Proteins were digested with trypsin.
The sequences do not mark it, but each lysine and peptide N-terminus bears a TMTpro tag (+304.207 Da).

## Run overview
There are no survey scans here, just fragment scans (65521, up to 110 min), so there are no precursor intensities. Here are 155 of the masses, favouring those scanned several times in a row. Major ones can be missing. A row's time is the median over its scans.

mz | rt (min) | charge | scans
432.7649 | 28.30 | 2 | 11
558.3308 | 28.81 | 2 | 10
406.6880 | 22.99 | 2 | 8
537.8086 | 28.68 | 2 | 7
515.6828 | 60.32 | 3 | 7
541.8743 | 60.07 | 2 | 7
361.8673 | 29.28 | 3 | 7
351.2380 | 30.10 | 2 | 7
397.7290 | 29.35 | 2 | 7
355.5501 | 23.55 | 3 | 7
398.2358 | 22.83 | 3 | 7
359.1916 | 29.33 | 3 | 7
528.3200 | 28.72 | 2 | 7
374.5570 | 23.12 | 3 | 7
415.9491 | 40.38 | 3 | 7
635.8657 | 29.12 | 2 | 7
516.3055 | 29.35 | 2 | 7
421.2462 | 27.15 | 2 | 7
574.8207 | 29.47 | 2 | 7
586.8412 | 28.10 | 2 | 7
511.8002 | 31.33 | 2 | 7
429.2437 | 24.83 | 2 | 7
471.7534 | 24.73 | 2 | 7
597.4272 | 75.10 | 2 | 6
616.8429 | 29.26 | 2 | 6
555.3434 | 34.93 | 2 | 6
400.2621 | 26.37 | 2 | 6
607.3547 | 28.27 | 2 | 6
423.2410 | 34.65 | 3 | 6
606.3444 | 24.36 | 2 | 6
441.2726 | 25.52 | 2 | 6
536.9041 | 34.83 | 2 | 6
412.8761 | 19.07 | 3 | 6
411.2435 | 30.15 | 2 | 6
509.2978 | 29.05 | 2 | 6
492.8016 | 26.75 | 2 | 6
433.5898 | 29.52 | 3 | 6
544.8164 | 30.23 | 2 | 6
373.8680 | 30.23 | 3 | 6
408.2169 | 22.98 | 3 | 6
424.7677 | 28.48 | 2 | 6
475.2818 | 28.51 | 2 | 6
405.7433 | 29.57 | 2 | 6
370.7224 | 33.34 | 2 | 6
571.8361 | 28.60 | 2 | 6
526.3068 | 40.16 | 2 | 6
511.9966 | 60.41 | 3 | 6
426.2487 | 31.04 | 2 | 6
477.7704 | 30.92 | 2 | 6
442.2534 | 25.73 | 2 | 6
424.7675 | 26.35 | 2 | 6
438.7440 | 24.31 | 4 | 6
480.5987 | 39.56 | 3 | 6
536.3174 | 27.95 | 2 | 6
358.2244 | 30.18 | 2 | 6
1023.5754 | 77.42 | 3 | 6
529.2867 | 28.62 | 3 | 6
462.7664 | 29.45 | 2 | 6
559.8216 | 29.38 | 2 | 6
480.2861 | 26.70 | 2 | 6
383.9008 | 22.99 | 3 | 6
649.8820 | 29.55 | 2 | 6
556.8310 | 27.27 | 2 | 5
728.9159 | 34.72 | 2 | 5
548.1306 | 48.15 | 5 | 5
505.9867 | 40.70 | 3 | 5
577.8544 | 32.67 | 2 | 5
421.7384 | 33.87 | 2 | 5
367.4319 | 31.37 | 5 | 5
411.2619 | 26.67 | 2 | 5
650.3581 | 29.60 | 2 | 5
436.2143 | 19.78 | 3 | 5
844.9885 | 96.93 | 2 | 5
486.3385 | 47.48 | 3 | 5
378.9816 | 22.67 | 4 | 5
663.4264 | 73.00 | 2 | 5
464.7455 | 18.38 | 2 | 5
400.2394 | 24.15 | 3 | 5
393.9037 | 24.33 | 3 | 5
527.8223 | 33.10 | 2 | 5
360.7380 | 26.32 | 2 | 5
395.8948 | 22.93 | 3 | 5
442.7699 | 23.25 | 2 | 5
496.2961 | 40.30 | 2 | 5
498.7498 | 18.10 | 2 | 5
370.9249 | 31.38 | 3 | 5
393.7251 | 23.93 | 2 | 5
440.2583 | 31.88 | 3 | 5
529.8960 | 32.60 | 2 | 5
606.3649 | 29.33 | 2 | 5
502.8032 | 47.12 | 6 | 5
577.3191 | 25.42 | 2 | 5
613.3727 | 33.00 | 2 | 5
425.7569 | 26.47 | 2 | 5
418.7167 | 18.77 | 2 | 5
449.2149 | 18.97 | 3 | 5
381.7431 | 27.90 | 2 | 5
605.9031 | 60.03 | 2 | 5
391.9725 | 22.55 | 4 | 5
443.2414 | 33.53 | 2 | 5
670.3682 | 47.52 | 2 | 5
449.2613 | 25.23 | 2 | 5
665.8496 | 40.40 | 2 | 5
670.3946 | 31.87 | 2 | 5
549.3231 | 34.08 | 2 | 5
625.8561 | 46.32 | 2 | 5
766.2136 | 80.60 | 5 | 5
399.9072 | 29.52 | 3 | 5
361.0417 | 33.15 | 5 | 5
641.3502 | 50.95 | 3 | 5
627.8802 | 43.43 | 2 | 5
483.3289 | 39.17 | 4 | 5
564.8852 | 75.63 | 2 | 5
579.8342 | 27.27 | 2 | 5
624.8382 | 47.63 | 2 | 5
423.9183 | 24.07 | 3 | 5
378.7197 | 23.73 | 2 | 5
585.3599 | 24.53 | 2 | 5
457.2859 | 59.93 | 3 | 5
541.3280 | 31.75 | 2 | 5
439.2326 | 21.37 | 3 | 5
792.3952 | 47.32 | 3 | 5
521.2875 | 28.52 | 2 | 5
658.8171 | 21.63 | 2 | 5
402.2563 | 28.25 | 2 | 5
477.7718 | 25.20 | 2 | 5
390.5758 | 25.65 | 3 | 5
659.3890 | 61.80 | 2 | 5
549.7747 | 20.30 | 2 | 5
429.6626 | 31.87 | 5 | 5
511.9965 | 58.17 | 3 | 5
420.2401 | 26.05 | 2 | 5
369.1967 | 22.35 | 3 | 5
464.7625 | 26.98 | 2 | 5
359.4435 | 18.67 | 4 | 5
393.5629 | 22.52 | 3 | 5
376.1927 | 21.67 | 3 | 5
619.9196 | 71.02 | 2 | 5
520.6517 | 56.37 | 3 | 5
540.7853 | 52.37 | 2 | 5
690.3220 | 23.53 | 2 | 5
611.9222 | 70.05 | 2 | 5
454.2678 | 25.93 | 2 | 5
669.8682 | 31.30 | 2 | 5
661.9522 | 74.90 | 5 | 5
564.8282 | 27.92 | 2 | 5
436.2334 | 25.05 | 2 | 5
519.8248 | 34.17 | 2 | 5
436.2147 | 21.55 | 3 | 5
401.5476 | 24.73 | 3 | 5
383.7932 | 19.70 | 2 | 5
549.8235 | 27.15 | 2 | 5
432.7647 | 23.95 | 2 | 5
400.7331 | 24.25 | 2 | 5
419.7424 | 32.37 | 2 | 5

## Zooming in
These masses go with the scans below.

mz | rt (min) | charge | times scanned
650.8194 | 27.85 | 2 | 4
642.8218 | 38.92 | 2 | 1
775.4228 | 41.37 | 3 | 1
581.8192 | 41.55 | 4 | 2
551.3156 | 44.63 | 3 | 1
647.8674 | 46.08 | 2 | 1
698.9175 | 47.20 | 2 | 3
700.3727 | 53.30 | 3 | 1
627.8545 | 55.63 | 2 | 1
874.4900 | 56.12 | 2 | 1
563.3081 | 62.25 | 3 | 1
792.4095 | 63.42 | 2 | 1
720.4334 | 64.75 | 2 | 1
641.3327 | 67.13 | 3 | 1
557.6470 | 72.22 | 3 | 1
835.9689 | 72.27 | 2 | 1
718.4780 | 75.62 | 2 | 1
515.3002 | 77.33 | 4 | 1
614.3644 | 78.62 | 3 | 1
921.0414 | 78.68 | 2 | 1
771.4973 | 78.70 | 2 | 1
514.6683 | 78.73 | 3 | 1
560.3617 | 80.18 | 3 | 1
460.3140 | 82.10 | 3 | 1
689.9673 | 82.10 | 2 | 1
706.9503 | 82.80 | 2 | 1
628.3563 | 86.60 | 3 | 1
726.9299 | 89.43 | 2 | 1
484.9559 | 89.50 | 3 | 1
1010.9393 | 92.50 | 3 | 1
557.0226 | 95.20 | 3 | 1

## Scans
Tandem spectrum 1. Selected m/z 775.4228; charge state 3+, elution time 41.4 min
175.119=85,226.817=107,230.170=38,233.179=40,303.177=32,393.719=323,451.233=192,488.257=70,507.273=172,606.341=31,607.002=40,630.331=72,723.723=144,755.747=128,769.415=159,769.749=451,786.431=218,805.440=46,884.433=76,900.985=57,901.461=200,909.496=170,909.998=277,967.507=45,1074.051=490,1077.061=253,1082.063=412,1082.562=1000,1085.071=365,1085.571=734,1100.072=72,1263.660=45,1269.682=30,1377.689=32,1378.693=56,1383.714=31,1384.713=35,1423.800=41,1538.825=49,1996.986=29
ID: SDVQAAKDDAARANQR [secure, 99%]
Fragment matches: 175.119 y1, 303.177 y2, 393.719 y7(2+), 451.233 y8(2+), 488.257 y4, 507.273 b2, 606.341 b3, 769.415 p-H2O(3+), 769.749 p-NH3(3+), 786.431 y7, 805.440 b5, 884.433 y8-NH3, 900.985 y14-NH3(2+), 901.461 y8, 909.496 y14(2+), 909.998 b12-H2O(2+), 1423.800 b8, 1538.825 b9

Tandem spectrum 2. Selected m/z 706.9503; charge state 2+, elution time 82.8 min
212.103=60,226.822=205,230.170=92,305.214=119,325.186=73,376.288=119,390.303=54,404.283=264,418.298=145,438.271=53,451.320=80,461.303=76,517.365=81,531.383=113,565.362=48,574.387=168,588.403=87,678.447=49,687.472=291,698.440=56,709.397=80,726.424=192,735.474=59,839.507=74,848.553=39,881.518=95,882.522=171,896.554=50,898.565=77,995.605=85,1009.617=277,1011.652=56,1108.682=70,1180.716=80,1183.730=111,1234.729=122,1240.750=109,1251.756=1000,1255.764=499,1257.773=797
ID: VGLLPNLINR [secure, 99%]
Fragment matches: 305.214 tag ion, 325.186 internal LPN, 376.288 a1, 404.283 b1, 438.271 internal LLPN, 461.303 b2, 574.387 b3, 687.472 b4, 698.440 p-NH3(2+), 709.397 y6-NH3, 726.424 y6, 839.507 y7, 898.565 b6, 1009.617 y9, 1011.652 b7
Likely interfering peptide: VIAFLNK (2+, m/z 706.96): 451.320 y1, 517.365 b2, 565.362 y2, 588.403 b3, 678.447 y3, 735.474 b4, 848.553 b5, 896.554 y5

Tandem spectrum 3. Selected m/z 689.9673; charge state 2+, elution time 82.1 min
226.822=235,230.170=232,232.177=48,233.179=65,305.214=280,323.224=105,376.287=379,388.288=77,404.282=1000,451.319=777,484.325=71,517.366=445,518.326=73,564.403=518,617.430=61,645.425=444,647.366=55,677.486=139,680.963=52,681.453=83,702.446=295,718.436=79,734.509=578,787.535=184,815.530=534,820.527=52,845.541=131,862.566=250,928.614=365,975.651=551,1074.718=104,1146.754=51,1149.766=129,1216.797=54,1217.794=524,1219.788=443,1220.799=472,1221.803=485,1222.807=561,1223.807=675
ID: VLQGLLK [secure, 99%]
Fragment matches: 305.214 tag ion, 376.287 a1, 404.282 b1, 451.319 y1, 517.366 b2, 564.403 y2, 617.430 a3, 645.425 b3, 677.486 y3, 680.963 p-H2O(2+), 681.453 p-NH3(2+), 702.446 b4, 734.509 y4, 787.535 a5, 815.530 b5, 845.541 y5-NH3, 862.566 y5, 928.614 b6, 975.651 y6

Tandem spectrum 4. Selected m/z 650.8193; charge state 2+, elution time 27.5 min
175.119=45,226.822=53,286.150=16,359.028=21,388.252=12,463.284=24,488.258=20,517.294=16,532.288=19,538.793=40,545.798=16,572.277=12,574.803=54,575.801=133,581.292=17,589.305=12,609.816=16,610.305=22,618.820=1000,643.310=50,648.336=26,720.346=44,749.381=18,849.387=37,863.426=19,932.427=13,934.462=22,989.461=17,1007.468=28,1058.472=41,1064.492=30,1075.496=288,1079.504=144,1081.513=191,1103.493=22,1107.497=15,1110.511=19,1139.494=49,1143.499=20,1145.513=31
ID: M(ox)EMTNAQR [probable, 90%]
Fragment matches: 175.119 y1, 286.150 y2-NH3, 488.258 y4, 517.294 b2-CH4SO, 572.277 y5-NH3, 581.292 b2, 589.305 y5, 618.820 p-CH4SO(2+), 648.336 b3-CH4SO, 720.346 y6, 749.381 b4-CH4SO, 849.387 y7, 863.426 b5-CH4SO, 934.462 b6-CH4SO

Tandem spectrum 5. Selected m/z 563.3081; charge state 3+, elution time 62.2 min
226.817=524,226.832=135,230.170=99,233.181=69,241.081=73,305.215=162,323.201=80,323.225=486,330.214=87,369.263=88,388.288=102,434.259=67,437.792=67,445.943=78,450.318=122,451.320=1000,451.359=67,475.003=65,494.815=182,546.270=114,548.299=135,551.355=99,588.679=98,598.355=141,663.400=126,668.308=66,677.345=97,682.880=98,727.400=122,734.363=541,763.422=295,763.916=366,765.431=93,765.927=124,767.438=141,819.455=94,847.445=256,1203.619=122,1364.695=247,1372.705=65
ID: DGAEGLLEM(ox)K picked at isotope +1 [probable, 90%]
Fragment matches: 305.215 tag ion, 451.320 y1, 548.299 b3, 598.355 y2, 663.400 y3-CH4SO, 677.345 b4, 727.400 y3, 734.363 b5, 819.455 a6, 847.445 b6

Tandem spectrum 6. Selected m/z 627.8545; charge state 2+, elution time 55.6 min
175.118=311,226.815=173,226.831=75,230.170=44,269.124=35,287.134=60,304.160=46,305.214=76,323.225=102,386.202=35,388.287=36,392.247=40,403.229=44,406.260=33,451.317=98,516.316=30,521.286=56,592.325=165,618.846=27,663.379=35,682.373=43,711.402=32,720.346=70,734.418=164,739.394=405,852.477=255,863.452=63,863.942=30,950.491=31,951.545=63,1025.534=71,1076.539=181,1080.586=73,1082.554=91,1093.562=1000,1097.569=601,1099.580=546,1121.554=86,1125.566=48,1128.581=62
ID: SEAFIVER [secure, 99%]
Fragment matches: 175.118 y1, 287.134 y2-NH3, 304.160 y2, 305.214 tag ion, 386.202 y3-NH3, 392.247 b1, 403.229 y3, 516.316 y4, 521.286 b2, 592.325 b3, 618.846 p-H2O(2+), 663.379 y5, 711.402 a4, 734.418 y6, 739.394 b4, 852.477 b5, 863.452 y7, 951.545 b6, 1080.586 b7

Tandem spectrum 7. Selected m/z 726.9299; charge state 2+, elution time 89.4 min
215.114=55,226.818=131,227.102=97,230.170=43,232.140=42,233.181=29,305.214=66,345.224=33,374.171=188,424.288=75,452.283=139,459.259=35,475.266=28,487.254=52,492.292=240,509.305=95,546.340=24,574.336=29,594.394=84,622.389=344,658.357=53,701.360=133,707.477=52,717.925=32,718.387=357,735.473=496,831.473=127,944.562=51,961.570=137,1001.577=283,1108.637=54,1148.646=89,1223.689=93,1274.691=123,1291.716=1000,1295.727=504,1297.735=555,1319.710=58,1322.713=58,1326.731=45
ID: FGLIPEFIGR [secure, 99%]
Fragment matches: 215.114 y2-NH3, 227.102 internal PE, 232.140 y2, 305.214 tag ion, 345.224 y3, 374.171 internal PEF, 424.288 a1, 452.283 b1, 475.266 y4-NH3, 487.254 internal IPEF, 492.292 y4, 509.305 b2, 594.394 a3, 622.389 b3, 701.360 y6-NH3, 707.477 a4, 717.925 p-H2O(2+), 718.387 y6, 735.473 b4, 831.473 y7, 944.562 y8, 961.570 b6, 1001.577 y9, 1108.637 b7

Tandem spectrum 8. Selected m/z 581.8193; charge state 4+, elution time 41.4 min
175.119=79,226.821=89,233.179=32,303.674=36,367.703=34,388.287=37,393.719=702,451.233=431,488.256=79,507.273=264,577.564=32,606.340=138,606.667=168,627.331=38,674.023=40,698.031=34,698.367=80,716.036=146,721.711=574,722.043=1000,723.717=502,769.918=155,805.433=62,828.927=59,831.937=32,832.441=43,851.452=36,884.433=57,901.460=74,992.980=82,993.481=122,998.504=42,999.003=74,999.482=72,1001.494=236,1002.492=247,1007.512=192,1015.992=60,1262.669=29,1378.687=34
The same neutral mass as scan 1, at another charge and at about the same time. Recurring here: that scan's b2, b3, b5, y1, y4, y7(2+), y8 and y8(2+).
ID: SDVQAAKDDAARANQR [probable, 90%]
Fragment matches: 175.119 y1, 393.719 y7(2+), 451.233 y8(2+), 488.256 y4, 507.273 b2, 577.564 p-NH3(4+), 606.340 b3, 606.667 y14(3+), 627.331 y5-NH3, 698.367 y6-NH3, 769.918 b9(2+), 805.433 b5, 832.441 b11-NH3(2+), 851.452 y13-NH3(2+), 884.433 y8-NH3, 901.460 y8

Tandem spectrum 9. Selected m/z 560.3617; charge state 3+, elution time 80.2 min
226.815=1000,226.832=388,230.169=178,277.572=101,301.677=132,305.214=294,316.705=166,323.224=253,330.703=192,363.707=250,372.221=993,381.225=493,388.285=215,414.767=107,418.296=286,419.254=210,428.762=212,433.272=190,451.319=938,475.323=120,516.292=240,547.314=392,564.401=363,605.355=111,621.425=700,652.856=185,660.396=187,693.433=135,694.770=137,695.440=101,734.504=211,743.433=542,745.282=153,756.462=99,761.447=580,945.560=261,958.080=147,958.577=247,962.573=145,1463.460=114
ID: QNITIALGLK [secure, 99%]
Fragment matches: 305.214 tag ion, 433.272 b1, 451.319 y1, 547.314 b2, 564.401 y2, 621.425 y3, 660.396 b3, 734.504 y4, 743.433 b4-H2O, 761.447 b4, 945.560 b6

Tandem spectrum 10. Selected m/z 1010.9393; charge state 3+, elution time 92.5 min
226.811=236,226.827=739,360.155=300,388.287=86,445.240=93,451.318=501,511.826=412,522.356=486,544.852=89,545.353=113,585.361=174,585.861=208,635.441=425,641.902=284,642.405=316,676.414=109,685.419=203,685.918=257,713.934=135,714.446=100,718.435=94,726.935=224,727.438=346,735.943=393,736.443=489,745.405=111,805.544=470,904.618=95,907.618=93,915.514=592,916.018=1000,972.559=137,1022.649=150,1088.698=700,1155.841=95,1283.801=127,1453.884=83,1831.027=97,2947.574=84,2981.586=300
ID: KGIDFLSTPFDIPSVGLLAK [secure, 99%]
Fragment matches: 360.155 internal PFD, 451.318 y1, 511.826 b4(2+), 522.356 y2, 544.852 y8(2+), 545.353 y8(2+) iso1, 585.361 b5(2+), 585.861 b5(2+) iso1, 635.441 y3, 641.902 b6(2+), 642.405 b6(2+) iso1, 676.414 b7-H2O(2+), 685.419 b7(2+), 685.918 b7(2+) iso1, 726.935 b8-H2O(2+), 727.438 b8-H2O(2+) iso1, 735.943 b8(2+), 736.443 b8(2+) iso1, 805.544 y5, 904.618 y6, 907.618 b3, 915.514 b11(2+), 916.018 b11(2+) iso1, 1022.649 b4, 1088.698 y8

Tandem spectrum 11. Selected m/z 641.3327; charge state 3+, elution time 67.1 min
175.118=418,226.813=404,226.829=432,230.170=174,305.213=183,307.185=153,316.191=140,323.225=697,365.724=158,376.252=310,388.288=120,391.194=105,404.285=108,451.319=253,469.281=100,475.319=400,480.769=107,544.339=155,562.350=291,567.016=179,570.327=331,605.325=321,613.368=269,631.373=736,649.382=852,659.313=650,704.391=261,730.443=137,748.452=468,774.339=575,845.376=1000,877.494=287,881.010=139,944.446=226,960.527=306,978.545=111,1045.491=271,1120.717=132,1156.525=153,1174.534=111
ID: AVSSVETVADSYYAR [secure, 99%]
Fragment matches: 175.118 y1, 305.213 tag ion, 376.252 b1, 475.319 b2, 544.339 b3-H2O, 562.350 b3, 631.373 b4-H2O, 649.382 b4, 659.313 y5, 730.443 b5-H2O, 748.452 b5, 774.339 y6, 845.376 y7, 877.494 b6, 944.446 y8, 960.527 b7-H2O, 978.545 b7, 1045.491 y9, 1156.525 y10-H2O, 1174.534 y10

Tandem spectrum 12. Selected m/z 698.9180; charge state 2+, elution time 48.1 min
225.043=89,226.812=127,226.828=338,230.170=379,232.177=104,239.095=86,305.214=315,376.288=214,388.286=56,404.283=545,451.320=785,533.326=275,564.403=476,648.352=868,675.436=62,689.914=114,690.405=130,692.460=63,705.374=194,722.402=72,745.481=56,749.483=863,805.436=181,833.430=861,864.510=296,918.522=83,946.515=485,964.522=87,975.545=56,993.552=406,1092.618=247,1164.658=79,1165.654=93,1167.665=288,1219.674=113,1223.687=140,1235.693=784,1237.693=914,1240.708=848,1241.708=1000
ID: VEDGQIK [secure, 99%]
Fragment matches: 305.214 tag ion, 376.288 a1, 404.283 b1, 451.320 y1, 533.326 b2, 564.403 y2, 648.352 b3, 675.436 y3-NH3, 689.914 p-H2O(2+), 690.405 p-NH3(2+), 692.460 y3, 705.374 b4, 749.483 y4, 805.436 a5, 833.430 b5, 864.510 y5, 918.522 a6, 946.515 b6, 975.545 y6-H2O, 993.552 y6

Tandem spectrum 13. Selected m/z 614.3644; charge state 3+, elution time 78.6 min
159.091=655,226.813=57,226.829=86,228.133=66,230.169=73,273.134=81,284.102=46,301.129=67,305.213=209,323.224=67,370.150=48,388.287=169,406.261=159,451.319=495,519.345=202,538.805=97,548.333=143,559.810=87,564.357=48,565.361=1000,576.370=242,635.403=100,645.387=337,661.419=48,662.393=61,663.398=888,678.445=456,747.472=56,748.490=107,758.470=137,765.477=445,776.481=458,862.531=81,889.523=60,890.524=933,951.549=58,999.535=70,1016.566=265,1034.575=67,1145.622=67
ID: TLGSINWSLNK [secure, 99%]
Fragment matches: 159.091 imm W, 228.133 internal IN, 273.134 internal NW-CO, 301.129 internal NW, 305.213 tag ion, 406.261 b1, 451.319 y1, 519.345 b2, 548.333 y2-NH3, 565.361 y2, 576.370 b3, 635.403 a4, 645.387 b4-H2O, 661.419 y3-NH3, 663.398 b4, 678.445 y3, 747.472 y4-H2O, 748.490 a5, 758.470 b5-H2O, 765.477 y4, 776.481 b5, 862.531 a6, 890.524 b6, 951.549 y5, 1145.622 b8-H2O

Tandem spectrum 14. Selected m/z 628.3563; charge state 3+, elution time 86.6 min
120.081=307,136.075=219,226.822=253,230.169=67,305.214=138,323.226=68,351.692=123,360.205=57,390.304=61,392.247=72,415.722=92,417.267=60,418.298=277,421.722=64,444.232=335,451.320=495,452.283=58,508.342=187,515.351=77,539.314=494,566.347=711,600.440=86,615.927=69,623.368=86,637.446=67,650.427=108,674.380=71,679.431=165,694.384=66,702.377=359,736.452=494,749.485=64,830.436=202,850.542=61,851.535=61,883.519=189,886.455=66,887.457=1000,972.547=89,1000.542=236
ID: SFYQGLFGLDK [secure, 99%]
Fragment matches: 120.081 imm F, 136.075 imm Y, 305.214 tag ion, 392.247 b1, 451.320 y1, 539.314 b2, 566.347 y2, 674.380 a3, 679.431 y3, 702.377 b3, 736.452 y4, 830.436 b4, 883.519 y5, 887.457 b5, 972.547 a6, 1000.542 b6

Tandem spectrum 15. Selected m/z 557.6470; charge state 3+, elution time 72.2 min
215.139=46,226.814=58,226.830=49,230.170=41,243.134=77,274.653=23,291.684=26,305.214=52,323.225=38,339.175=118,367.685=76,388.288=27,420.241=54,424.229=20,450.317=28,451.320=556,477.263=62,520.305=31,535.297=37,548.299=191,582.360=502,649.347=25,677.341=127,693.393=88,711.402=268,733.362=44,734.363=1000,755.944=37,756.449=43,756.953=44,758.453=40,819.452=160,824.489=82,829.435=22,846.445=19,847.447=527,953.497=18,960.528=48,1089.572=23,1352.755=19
ID: DGAEGLLEMK [secure, 99%]
Fragment matches: 215.139 internal LE-CO, 243.134 internal LE, 291.684 y2(2+), 305.214 tag ion, 420.241 b1, 451.320 y1, 477.263 b2, 520.305 a3, 548.299 b3, 582.360 y2, 649.347 a4, 677.341 b4, 693.393 y3-H2O, 711.402 y3, 734.363 b5, 819.452 a6, 824.489 y4, 829.435 b6-H2O, 847.447 b6, 960.528 b7, 1089.572 b8

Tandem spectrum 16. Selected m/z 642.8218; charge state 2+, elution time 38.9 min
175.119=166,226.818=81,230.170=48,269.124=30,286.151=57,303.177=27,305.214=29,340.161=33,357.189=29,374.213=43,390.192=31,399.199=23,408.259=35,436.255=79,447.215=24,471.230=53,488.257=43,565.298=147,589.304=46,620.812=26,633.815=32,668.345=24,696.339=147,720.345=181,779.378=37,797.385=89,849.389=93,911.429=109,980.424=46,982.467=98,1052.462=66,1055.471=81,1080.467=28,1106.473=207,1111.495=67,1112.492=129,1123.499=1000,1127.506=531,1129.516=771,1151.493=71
Against scan 4, this peptide measures about 15.99 Da lighter. The peaks in common include scan 4's y1, y4, y5, y6 and y7. Shifted by that mass: scan 4's b2 to 565.298.
ID: MEMTNAQR [secure, 99%]
Fragment matches: 175.119 y1, 286.151 y2-NH3, 303.177 y2, 305.214 tag ion, 357.189 y3-NH3, 374.213 y3, 408.259 a1, 436.255 b1, 471.230 y4-NH3, 488.257 y4, 565.298 b2, 589.304 y5, 633.815 p-H2O(2+), 668.345 a3, 696.339 b3, 720.345 y6, 779.378 b4-H2O, 797.385 b4, 849.389 y7, 911.429 b5, 982.467 b6

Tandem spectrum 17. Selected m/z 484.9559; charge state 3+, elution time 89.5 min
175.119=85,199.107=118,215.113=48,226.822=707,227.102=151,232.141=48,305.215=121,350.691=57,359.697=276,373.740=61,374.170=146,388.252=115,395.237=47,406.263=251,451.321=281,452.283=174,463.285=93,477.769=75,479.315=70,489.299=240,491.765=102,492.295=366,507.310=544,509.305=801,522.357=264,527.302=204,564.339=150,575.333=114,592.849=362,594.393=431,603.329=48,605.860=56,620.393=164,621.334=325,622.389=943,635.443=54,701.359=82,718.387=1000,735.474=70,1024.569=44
The same neutral mass as scan 7, in a different charge state and at about the same time. Shared peaks include scan 7's b1, b2, b3, b4, y2, y4 and y6.
ID: FGLIPEFIGR [secure, 99%]
Fragment matches: 175.119 y1, 199.107 internal PE-CO, 215.113 y2-NH3, 227.102 internal PE, 232.141 y2, 305.215 tag ion, 350.691 y6-H2O(2+), 359.697 y6(2+), 374.170 internal PEF, 452.283 b1, 492.295 y4, 509.305 b2, 594.393 a3, 603.329 y5-H2O, 621.334 y5, 622.389 b3, 701.359 y6-NH3, 718.387 y6, 735.474 b4

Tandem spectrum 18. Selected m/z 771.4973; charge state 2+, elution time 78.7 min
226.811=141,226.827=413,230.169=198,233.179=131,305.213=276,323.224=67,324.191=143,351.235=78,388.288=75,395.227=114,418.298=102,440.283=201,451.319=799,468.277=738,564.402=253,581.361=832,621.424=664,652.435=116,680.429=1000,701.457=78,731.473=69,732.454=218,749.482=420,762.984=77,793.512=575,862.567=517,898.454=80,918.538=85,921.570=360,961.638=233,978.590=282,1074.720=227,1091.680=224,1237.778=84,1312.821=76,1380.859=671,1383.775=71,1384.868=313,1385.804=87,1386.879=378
ID: YLVIQGIK [secure, 99%]
Fragment matches: 305.213 tag ion, 440.283 a1, 451.319 y1, 468.277 b1, 564.402 y2, 581.361 b2, 621.424 y3, 652.435 a3, 680.429 b3, 731.473 y4-H2O, 732.454 y4-NH3, 749.482 y4, 762.984 p-NH3(2+), 793.512 b4, 862.567 y5, 921.570 b5, 961.638 y6, 978.590 b6, 1074.720 y7, 1091.680 b7

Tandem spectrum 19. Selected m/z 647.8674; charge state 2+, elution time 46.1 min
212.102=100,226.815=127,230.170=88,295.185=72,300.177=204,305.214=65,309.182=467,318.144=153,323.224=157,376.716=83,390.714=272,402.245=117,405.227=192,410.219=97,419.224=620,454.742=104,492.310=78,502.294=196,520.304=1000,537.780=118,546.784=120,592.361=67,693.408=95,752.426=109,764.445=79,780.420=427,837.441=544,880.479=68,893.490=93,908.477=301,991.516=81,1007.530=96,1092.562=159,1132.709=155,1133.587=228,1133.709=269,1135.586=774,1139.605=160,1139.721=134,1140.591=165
ID: SSLTAENLR [probable, 90%]
Fragment matches: 305.214 tag ion, 402.245 y3, 592.361 b3, 693.408 b4, 764.445 b5, 893.490 b6, 1007.530 b7

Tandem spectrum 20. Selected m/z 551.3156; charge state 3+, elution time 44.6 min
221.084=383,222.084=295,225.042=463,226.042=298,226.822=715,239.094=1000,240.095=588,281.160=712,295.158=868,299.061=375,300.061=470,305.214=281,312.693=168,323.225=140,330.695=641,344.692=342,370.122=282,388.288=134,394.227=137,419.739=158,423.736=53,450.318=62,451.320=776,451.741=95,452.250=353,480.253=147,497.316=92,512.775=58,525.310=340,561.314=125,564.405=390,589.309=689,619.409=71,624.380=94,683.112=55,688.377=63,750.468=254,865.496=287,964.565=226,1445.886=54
ID: M(ox)HVVDGEIK [secure, 99%]
Fragment matches: 295.158 b2(2+), 305.214 tag ion, 344.692 b3(2+), 394.227 b4(2+), 451.320 y1, 451.741 b5(2+), 452.250 b1, 480.253 b6(2+), 525.310 b2-CH4SO, 561.314 a2, 564.405 y2, 589.309 b2, 624.380 b3-CH4SO, 688.377 b3, 750.468 y4, 865.496 y5, 964.565 y6

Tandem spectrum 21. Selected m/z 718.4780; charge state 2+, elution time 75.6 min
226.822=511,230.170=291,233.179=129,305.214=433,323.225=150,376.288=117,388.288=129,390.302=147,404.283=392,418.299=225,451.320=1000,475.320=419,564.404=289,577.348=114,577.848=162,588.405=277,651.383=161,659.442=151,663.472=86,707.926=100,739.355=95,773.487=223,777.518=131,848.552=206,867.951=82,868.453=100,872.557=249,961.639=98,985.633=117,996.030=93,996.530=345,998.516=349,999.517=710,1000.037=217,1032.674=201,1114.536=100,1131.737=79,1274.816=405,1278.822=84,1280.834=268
ID: VAIANVLK [secure, 99%]
Fragment matches: 305.214 tag ion, 376.288 a1, 404.283 b1, 451.320 y1, 475.320 b2, 564.404 y2, 588.405 b3, 659.442 b4, 663.472 y3, 773.487 b5, 777.518 y4, 848.552 y5, 872.557 b6, 961.639 y6, 985.633 b7, 1032.674 y7

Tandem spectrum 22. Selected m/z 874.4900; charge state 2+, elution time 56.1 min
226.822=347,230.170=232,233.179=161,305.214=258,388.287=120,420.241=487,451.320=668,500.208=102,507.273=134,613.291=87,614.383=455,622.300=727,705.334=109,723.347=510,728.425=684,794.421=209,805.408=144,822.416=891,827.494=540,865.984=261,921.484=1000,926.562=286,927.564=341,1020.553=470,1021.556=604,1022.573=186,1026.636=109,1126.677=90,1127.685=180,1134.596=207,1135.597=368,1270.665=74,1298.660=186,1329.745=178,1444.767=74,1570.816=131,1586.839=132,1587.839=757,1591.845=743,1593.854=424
ID: DSDTVVVNYK [secure, 99%]
Fragment matches: 305.214 tag ion, 420.241 b1, 451.320 y1, 507.273 b2, 614.383 y2, 622.300 b3, 705.334 b4-H2O, 723.347 b4, 728.425 y3, 794.421 a5, 822.416 b5, 827.494 y4, 865.984 p-NH3(2+), 921.484 b6, 926.562 y5, 1020.553 b7, 1021.556 b7 iso1, 1126.677 y7, 1134.596 b8

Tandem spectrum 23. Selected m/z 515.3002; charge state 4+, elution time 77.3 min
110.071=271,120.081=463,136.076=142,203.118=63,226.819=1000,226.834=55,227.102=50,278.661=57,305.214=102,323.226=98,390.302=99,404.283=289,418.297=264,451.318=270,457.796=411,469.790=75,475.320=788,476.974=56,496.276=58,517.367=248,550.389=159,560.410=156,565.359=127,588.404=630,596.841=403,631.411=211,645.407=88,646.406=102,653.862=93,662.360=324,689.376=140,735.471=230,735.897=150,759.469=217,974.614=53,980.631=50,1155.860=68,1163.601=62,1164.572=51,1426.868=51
ID: IGLFMYDHLGKR [secure, 99%]
Fragment matches: 110.071 imm H, 120.081 imm F, 136.076 imm Y, 305.214 tag ion, 390.302 a1, 418.297 b1, 457.796 y5(2+), 475.320 b2, 560.410 a3, 588.404 b3, 596.841 y7(2+), 662.360 y8(2+), 735.471 b4, 735.897 y9(2+)

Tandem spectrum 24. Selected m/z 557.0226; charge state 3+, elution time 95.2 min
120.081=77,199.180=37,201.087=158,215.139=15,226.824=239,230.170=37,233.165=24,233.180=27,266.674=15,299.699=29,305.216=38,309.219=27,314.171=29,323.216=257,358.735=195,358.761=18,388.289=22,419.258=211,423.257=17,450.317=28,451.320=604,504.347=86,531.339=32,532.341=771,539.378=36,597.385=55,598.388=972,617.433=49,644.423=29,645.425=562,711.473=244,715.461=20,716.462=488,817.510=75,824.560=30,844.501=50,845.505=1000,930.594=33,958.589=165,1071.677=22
ID: NLIAELLFK [secure, 99%]
Fragment matches: 120.081 imm F, 201.087 internal AE, 299.699 y2(2+), 305.216 tag ion, 314.171 internal IAE, 419.258 b1, 451.320 y1, 504.347 a2, 532.341 b2, 598.388 y2, 617.433 a3, 645.425 b3, 711.473 y3, 716.462 b4, 817.510 a5, 824.560 y4, 845.505 b5, 930.594 a6, 958.589 b6, 1071.677 b7

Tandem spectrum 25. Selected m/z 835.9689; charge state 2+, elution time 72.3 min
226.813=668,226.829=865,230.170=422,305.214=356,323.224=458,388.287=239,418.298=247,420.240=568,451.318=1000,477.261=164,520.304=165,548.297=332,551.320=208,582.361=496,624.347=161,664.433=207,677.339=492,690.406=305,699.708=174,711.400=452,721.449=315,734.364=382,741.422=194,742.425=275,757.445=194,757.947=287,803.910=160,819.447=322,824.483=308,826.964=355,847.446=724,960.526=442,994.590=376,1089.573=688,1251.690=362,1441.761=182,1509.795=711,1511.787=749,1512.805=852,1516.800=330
Same neutral mass as scan 15, at another charge and at about the same time. Shared peaks include scan 15's b5, b6, b7, b8, y1, y2, y3 and y4.
ID: DGAEGLLEMK [secure, 99%]
Fragment matches: 305.214 tag ion, 420.240 b1, 451.318 y1, 477.261 b2, 520.304 a3, 548.297 b3, 582.361 y2, 677.339 b4, 711.400 y3, 734.364 b5, 819.447 a6, 824.483 y4, 826.964 p-H2O(2+), 847.446 b6, 960.526 b7, 994.590 y6, 1089.573 b8, 1251.690 y9

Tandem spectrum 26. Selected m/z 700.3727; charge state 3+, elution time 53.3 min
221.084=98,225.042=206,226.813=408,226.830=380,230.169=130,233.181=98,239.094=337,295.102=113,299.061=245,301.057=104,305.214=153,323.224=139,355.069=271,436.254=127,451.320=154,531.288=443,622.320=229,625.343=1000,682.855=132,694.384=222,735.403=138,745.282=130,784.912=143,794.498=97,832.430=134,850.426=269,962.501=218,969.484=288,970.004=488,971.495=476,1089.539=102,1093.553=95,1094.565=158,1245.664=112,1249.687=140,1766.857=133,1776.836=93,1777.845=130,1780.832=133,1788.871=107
ID: MGELN(deam)GNKDQLDR [favoured, 80%]; or something else [outside chance, 20%]
Fragment matches: 305.214 tag ion, 436.254 b1, 531.288 y4, 622.320 b3, 625.343 y8(2+), 682.855 y9(2+), 735.403 b4, 784.912 b9(2+), 832.430 y12(2+), 850.426 b5, 1249.687 y8

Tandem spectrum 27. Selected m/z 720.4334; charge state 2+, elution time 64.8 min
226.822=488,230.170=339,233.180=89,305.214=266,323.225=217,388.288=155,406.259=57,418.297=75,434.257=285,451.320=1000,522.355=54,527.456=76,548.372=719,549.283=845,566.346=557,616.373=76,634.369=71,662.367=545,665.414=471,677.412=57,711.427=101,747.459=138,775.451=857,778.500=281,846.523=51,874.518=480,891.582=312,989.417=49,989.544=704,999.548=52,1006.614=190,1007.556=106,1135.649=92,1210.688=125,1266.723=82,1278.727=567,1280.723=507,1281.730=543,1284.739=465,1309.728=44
ID: EDLLVDK [secure, 99%]
Fragment matches: 305.214 tag ion, 406.259 a1, 434.257 b1, 451.320 y1, 549.283 b2, 566.346 y2, 634.369 a3, 662.367 b3, 665.414 y3, 711.427 p-H2O(2+), 747.459 a4, 775.451 b4, 778.500 y4, 846.523 a5, 874.518 b5, 891.582 y5, 989.544 b6, 1006.614 y6

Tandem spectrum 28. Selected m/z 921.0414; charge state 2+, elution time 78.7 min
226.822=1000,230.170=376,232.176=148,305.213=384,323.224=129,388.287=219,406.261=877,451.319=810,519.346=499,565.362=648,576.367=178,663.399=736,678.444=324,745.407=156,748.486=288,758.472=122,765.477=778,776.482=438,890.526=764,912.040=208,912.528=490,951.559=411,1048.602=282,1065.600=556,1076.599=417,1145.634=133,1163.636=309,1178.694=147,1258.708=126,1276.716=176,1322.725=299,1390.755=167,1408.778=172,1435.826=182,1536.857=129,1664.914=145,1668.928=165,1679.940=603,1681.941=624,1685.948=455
Same neutral mass as scan 13, at another charge and at about the same time. Recurring here: that scan's b4, b5, b6, y1, y2, y3, y4 and y5.
ID: TLGSINWSLNK [secure, 99%]
Fragment matches: 305.213 tag ion, 406.261 b1, 451.319 y1, 519.346 b2, 565.362 y2, 576.367 b3, 663.399 b4, 678.444 y3, 748.486 a5, 758.472 b5-H2O, 765.477 y4, 776.482 b5, 890.526 b6, 912.040 p-H2O(2+), 912.528 p-NH3(2+), 951.559 y5, 1065.600 y6, 1076.599 b7, 1145.634 b8-H2O, 1163.636 b8, 1258.708 b9-H2O, 1276.716 b9, 1322.725 y9, 1390.755 b10, 1435.826 y10

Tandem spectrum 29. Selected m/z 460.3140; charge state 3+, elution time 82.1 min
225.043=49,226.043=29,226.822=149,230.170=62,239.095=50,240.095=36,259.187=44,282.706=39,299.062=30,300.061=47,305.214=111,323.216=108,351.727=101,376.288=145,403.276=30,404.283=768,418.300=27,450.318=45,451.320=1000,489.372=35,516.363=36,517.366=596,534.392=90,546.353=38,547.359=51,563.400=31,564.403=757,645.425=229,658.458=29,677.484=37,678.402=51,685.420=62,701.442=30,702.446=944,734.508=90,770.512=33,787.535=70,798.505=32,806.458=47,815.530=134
The same neutral mass as scan 3, in a different charge state and at about the same time. The peaks in common include scan 3's b2, b3, b4, b5, y1, y2, y3 and y4.
ID: VLQGLLK [secure, 99%]
Fragment matches: 282.706 y2(2+), 305.214 tag ion, 376.288 a1, 404.283 b1, 451.320 y1, 489.372 a2, 517.366 b2, 564.403 y2, 645.425 b3, 677.484 y3, 685.420 b4-NH3, 702.446 b4, 734.508 y4, 787.535 a5, 798.505 b5-NH3, 815.530 b5

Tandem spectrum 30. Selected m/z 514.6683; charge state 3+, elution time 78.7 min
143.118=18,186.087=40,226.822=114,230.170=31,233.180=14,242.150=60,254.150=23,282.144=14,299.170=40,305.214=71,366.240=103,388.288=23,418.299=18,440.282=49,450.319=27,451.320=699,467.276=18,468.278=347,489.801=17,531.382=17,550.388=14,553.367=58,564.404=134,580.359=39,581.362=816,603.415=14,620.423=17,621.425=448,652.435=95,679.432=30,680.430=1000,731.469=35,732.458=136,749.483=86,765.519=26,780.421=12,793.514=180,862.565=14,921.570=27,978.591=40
The same neutral mass as scan 18, at another charge and at about the same time. Recurring here: scan 18's b4, b5, b6, y1, y2, y3, y4 and y5.
ID: YLVIQGIK [secure, 99%]
Fragment matches: 186.087 internal QG, 242.150 internal IQ, 299.170 internal IQG, 305.214 tag ion, 440.282 a1, 451.320 y1, 468.278 b1, 553.367 a2, 564.404 y2, 581.362 b2, 603.415 y3-H2O, 621.425 y3, 652.435 a3, 680.430 b3, 731.469 y4-H2O, 732.458 y4-NH3, 749.483 y4, 765.519 a4, 793.514 b4, 862.565 y5, 921.570 b5, 978.591 b6

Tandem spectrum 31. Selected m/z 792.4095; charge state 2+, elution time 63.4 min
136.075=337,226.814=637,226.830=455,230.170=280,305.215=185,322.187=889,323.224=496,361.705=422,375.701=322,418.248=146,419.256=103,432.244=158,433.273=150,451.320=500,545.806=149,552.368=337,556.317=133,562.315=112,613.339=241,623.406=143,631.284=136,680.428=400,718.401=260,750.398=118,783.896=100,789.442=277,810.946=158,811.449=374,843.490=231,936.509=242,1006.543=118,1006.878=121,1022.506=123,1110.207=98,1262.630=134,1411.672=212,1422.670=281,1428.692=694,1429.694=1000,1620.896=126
ID: QQ(deam)GVAFPNDFR [secure, 98%]
Fragment matches: 305.215 tag ion, 322.187 y2, 433.273 b1, 562.315 b2, 631.284 y5-NH3, 718.401 b4, 783.896 p-NH3(2+), 789.442 b5, 936.509 b6, 1022.506 y9, 1262.630 b9

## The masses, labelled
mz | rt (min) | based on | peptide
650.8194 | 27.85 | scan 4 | M(ox)EMTNAQR
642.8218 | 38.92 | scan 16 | MEMTNAQR
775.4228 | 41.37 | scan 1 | SDVQAAKDDAARANQR
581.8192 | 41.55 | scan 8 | SDVQAAKDDAARANQR
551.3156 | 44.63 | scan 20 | M(ox)HVVDGEIK
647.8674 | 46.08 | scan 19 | SSLTAENLR
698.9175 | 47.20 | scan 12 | VEDGQIK
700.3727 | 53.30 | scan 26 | MGELN(deam)GNKDQLDR (uncertain)
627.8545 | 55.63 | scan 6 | SEAFIVER
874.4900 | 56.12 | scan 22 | DSDTVVVNYK
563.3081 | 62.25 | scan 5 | DGAEGLLEM(ox)K picked at isotope +1
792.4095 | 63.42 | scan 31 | QQ(deam)GVAFPNDFR
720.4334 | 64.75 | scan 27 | EDLLVDK
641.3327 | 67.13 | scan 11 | AVSSVETVADSYYAR
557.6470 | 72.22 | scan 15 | DGAEGLLEMK
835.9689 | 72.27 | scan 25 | DGAEGLLEMK
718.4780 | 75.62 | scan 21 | VAIANVLK
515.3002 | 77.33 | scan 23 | IGLFMYDHLGKR
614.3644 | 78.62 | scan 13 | TLGSINWSLNK
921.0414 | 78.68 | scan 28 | TLGSINWSLNK
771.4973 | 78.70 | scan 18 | YLVIQGIK
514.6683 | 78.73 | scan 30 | YLVIQGIK
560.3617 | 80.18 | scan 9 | QNITIALGLK
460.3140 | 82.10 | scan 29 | VLQGLLK
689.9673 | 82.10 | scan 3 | VLQGLLK
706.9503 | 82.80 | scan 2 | VGLLPNLINR
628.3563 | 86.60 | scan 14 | SFYQGLFGLDK
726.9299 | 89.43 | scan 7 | FGLIPEFIGR
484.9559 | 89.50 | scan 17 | FGLIPEFIGR
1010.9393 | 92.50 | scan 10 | KGIDFLSTPFDIPSVGLLAK
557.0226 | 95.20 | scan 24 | NLIAELLFK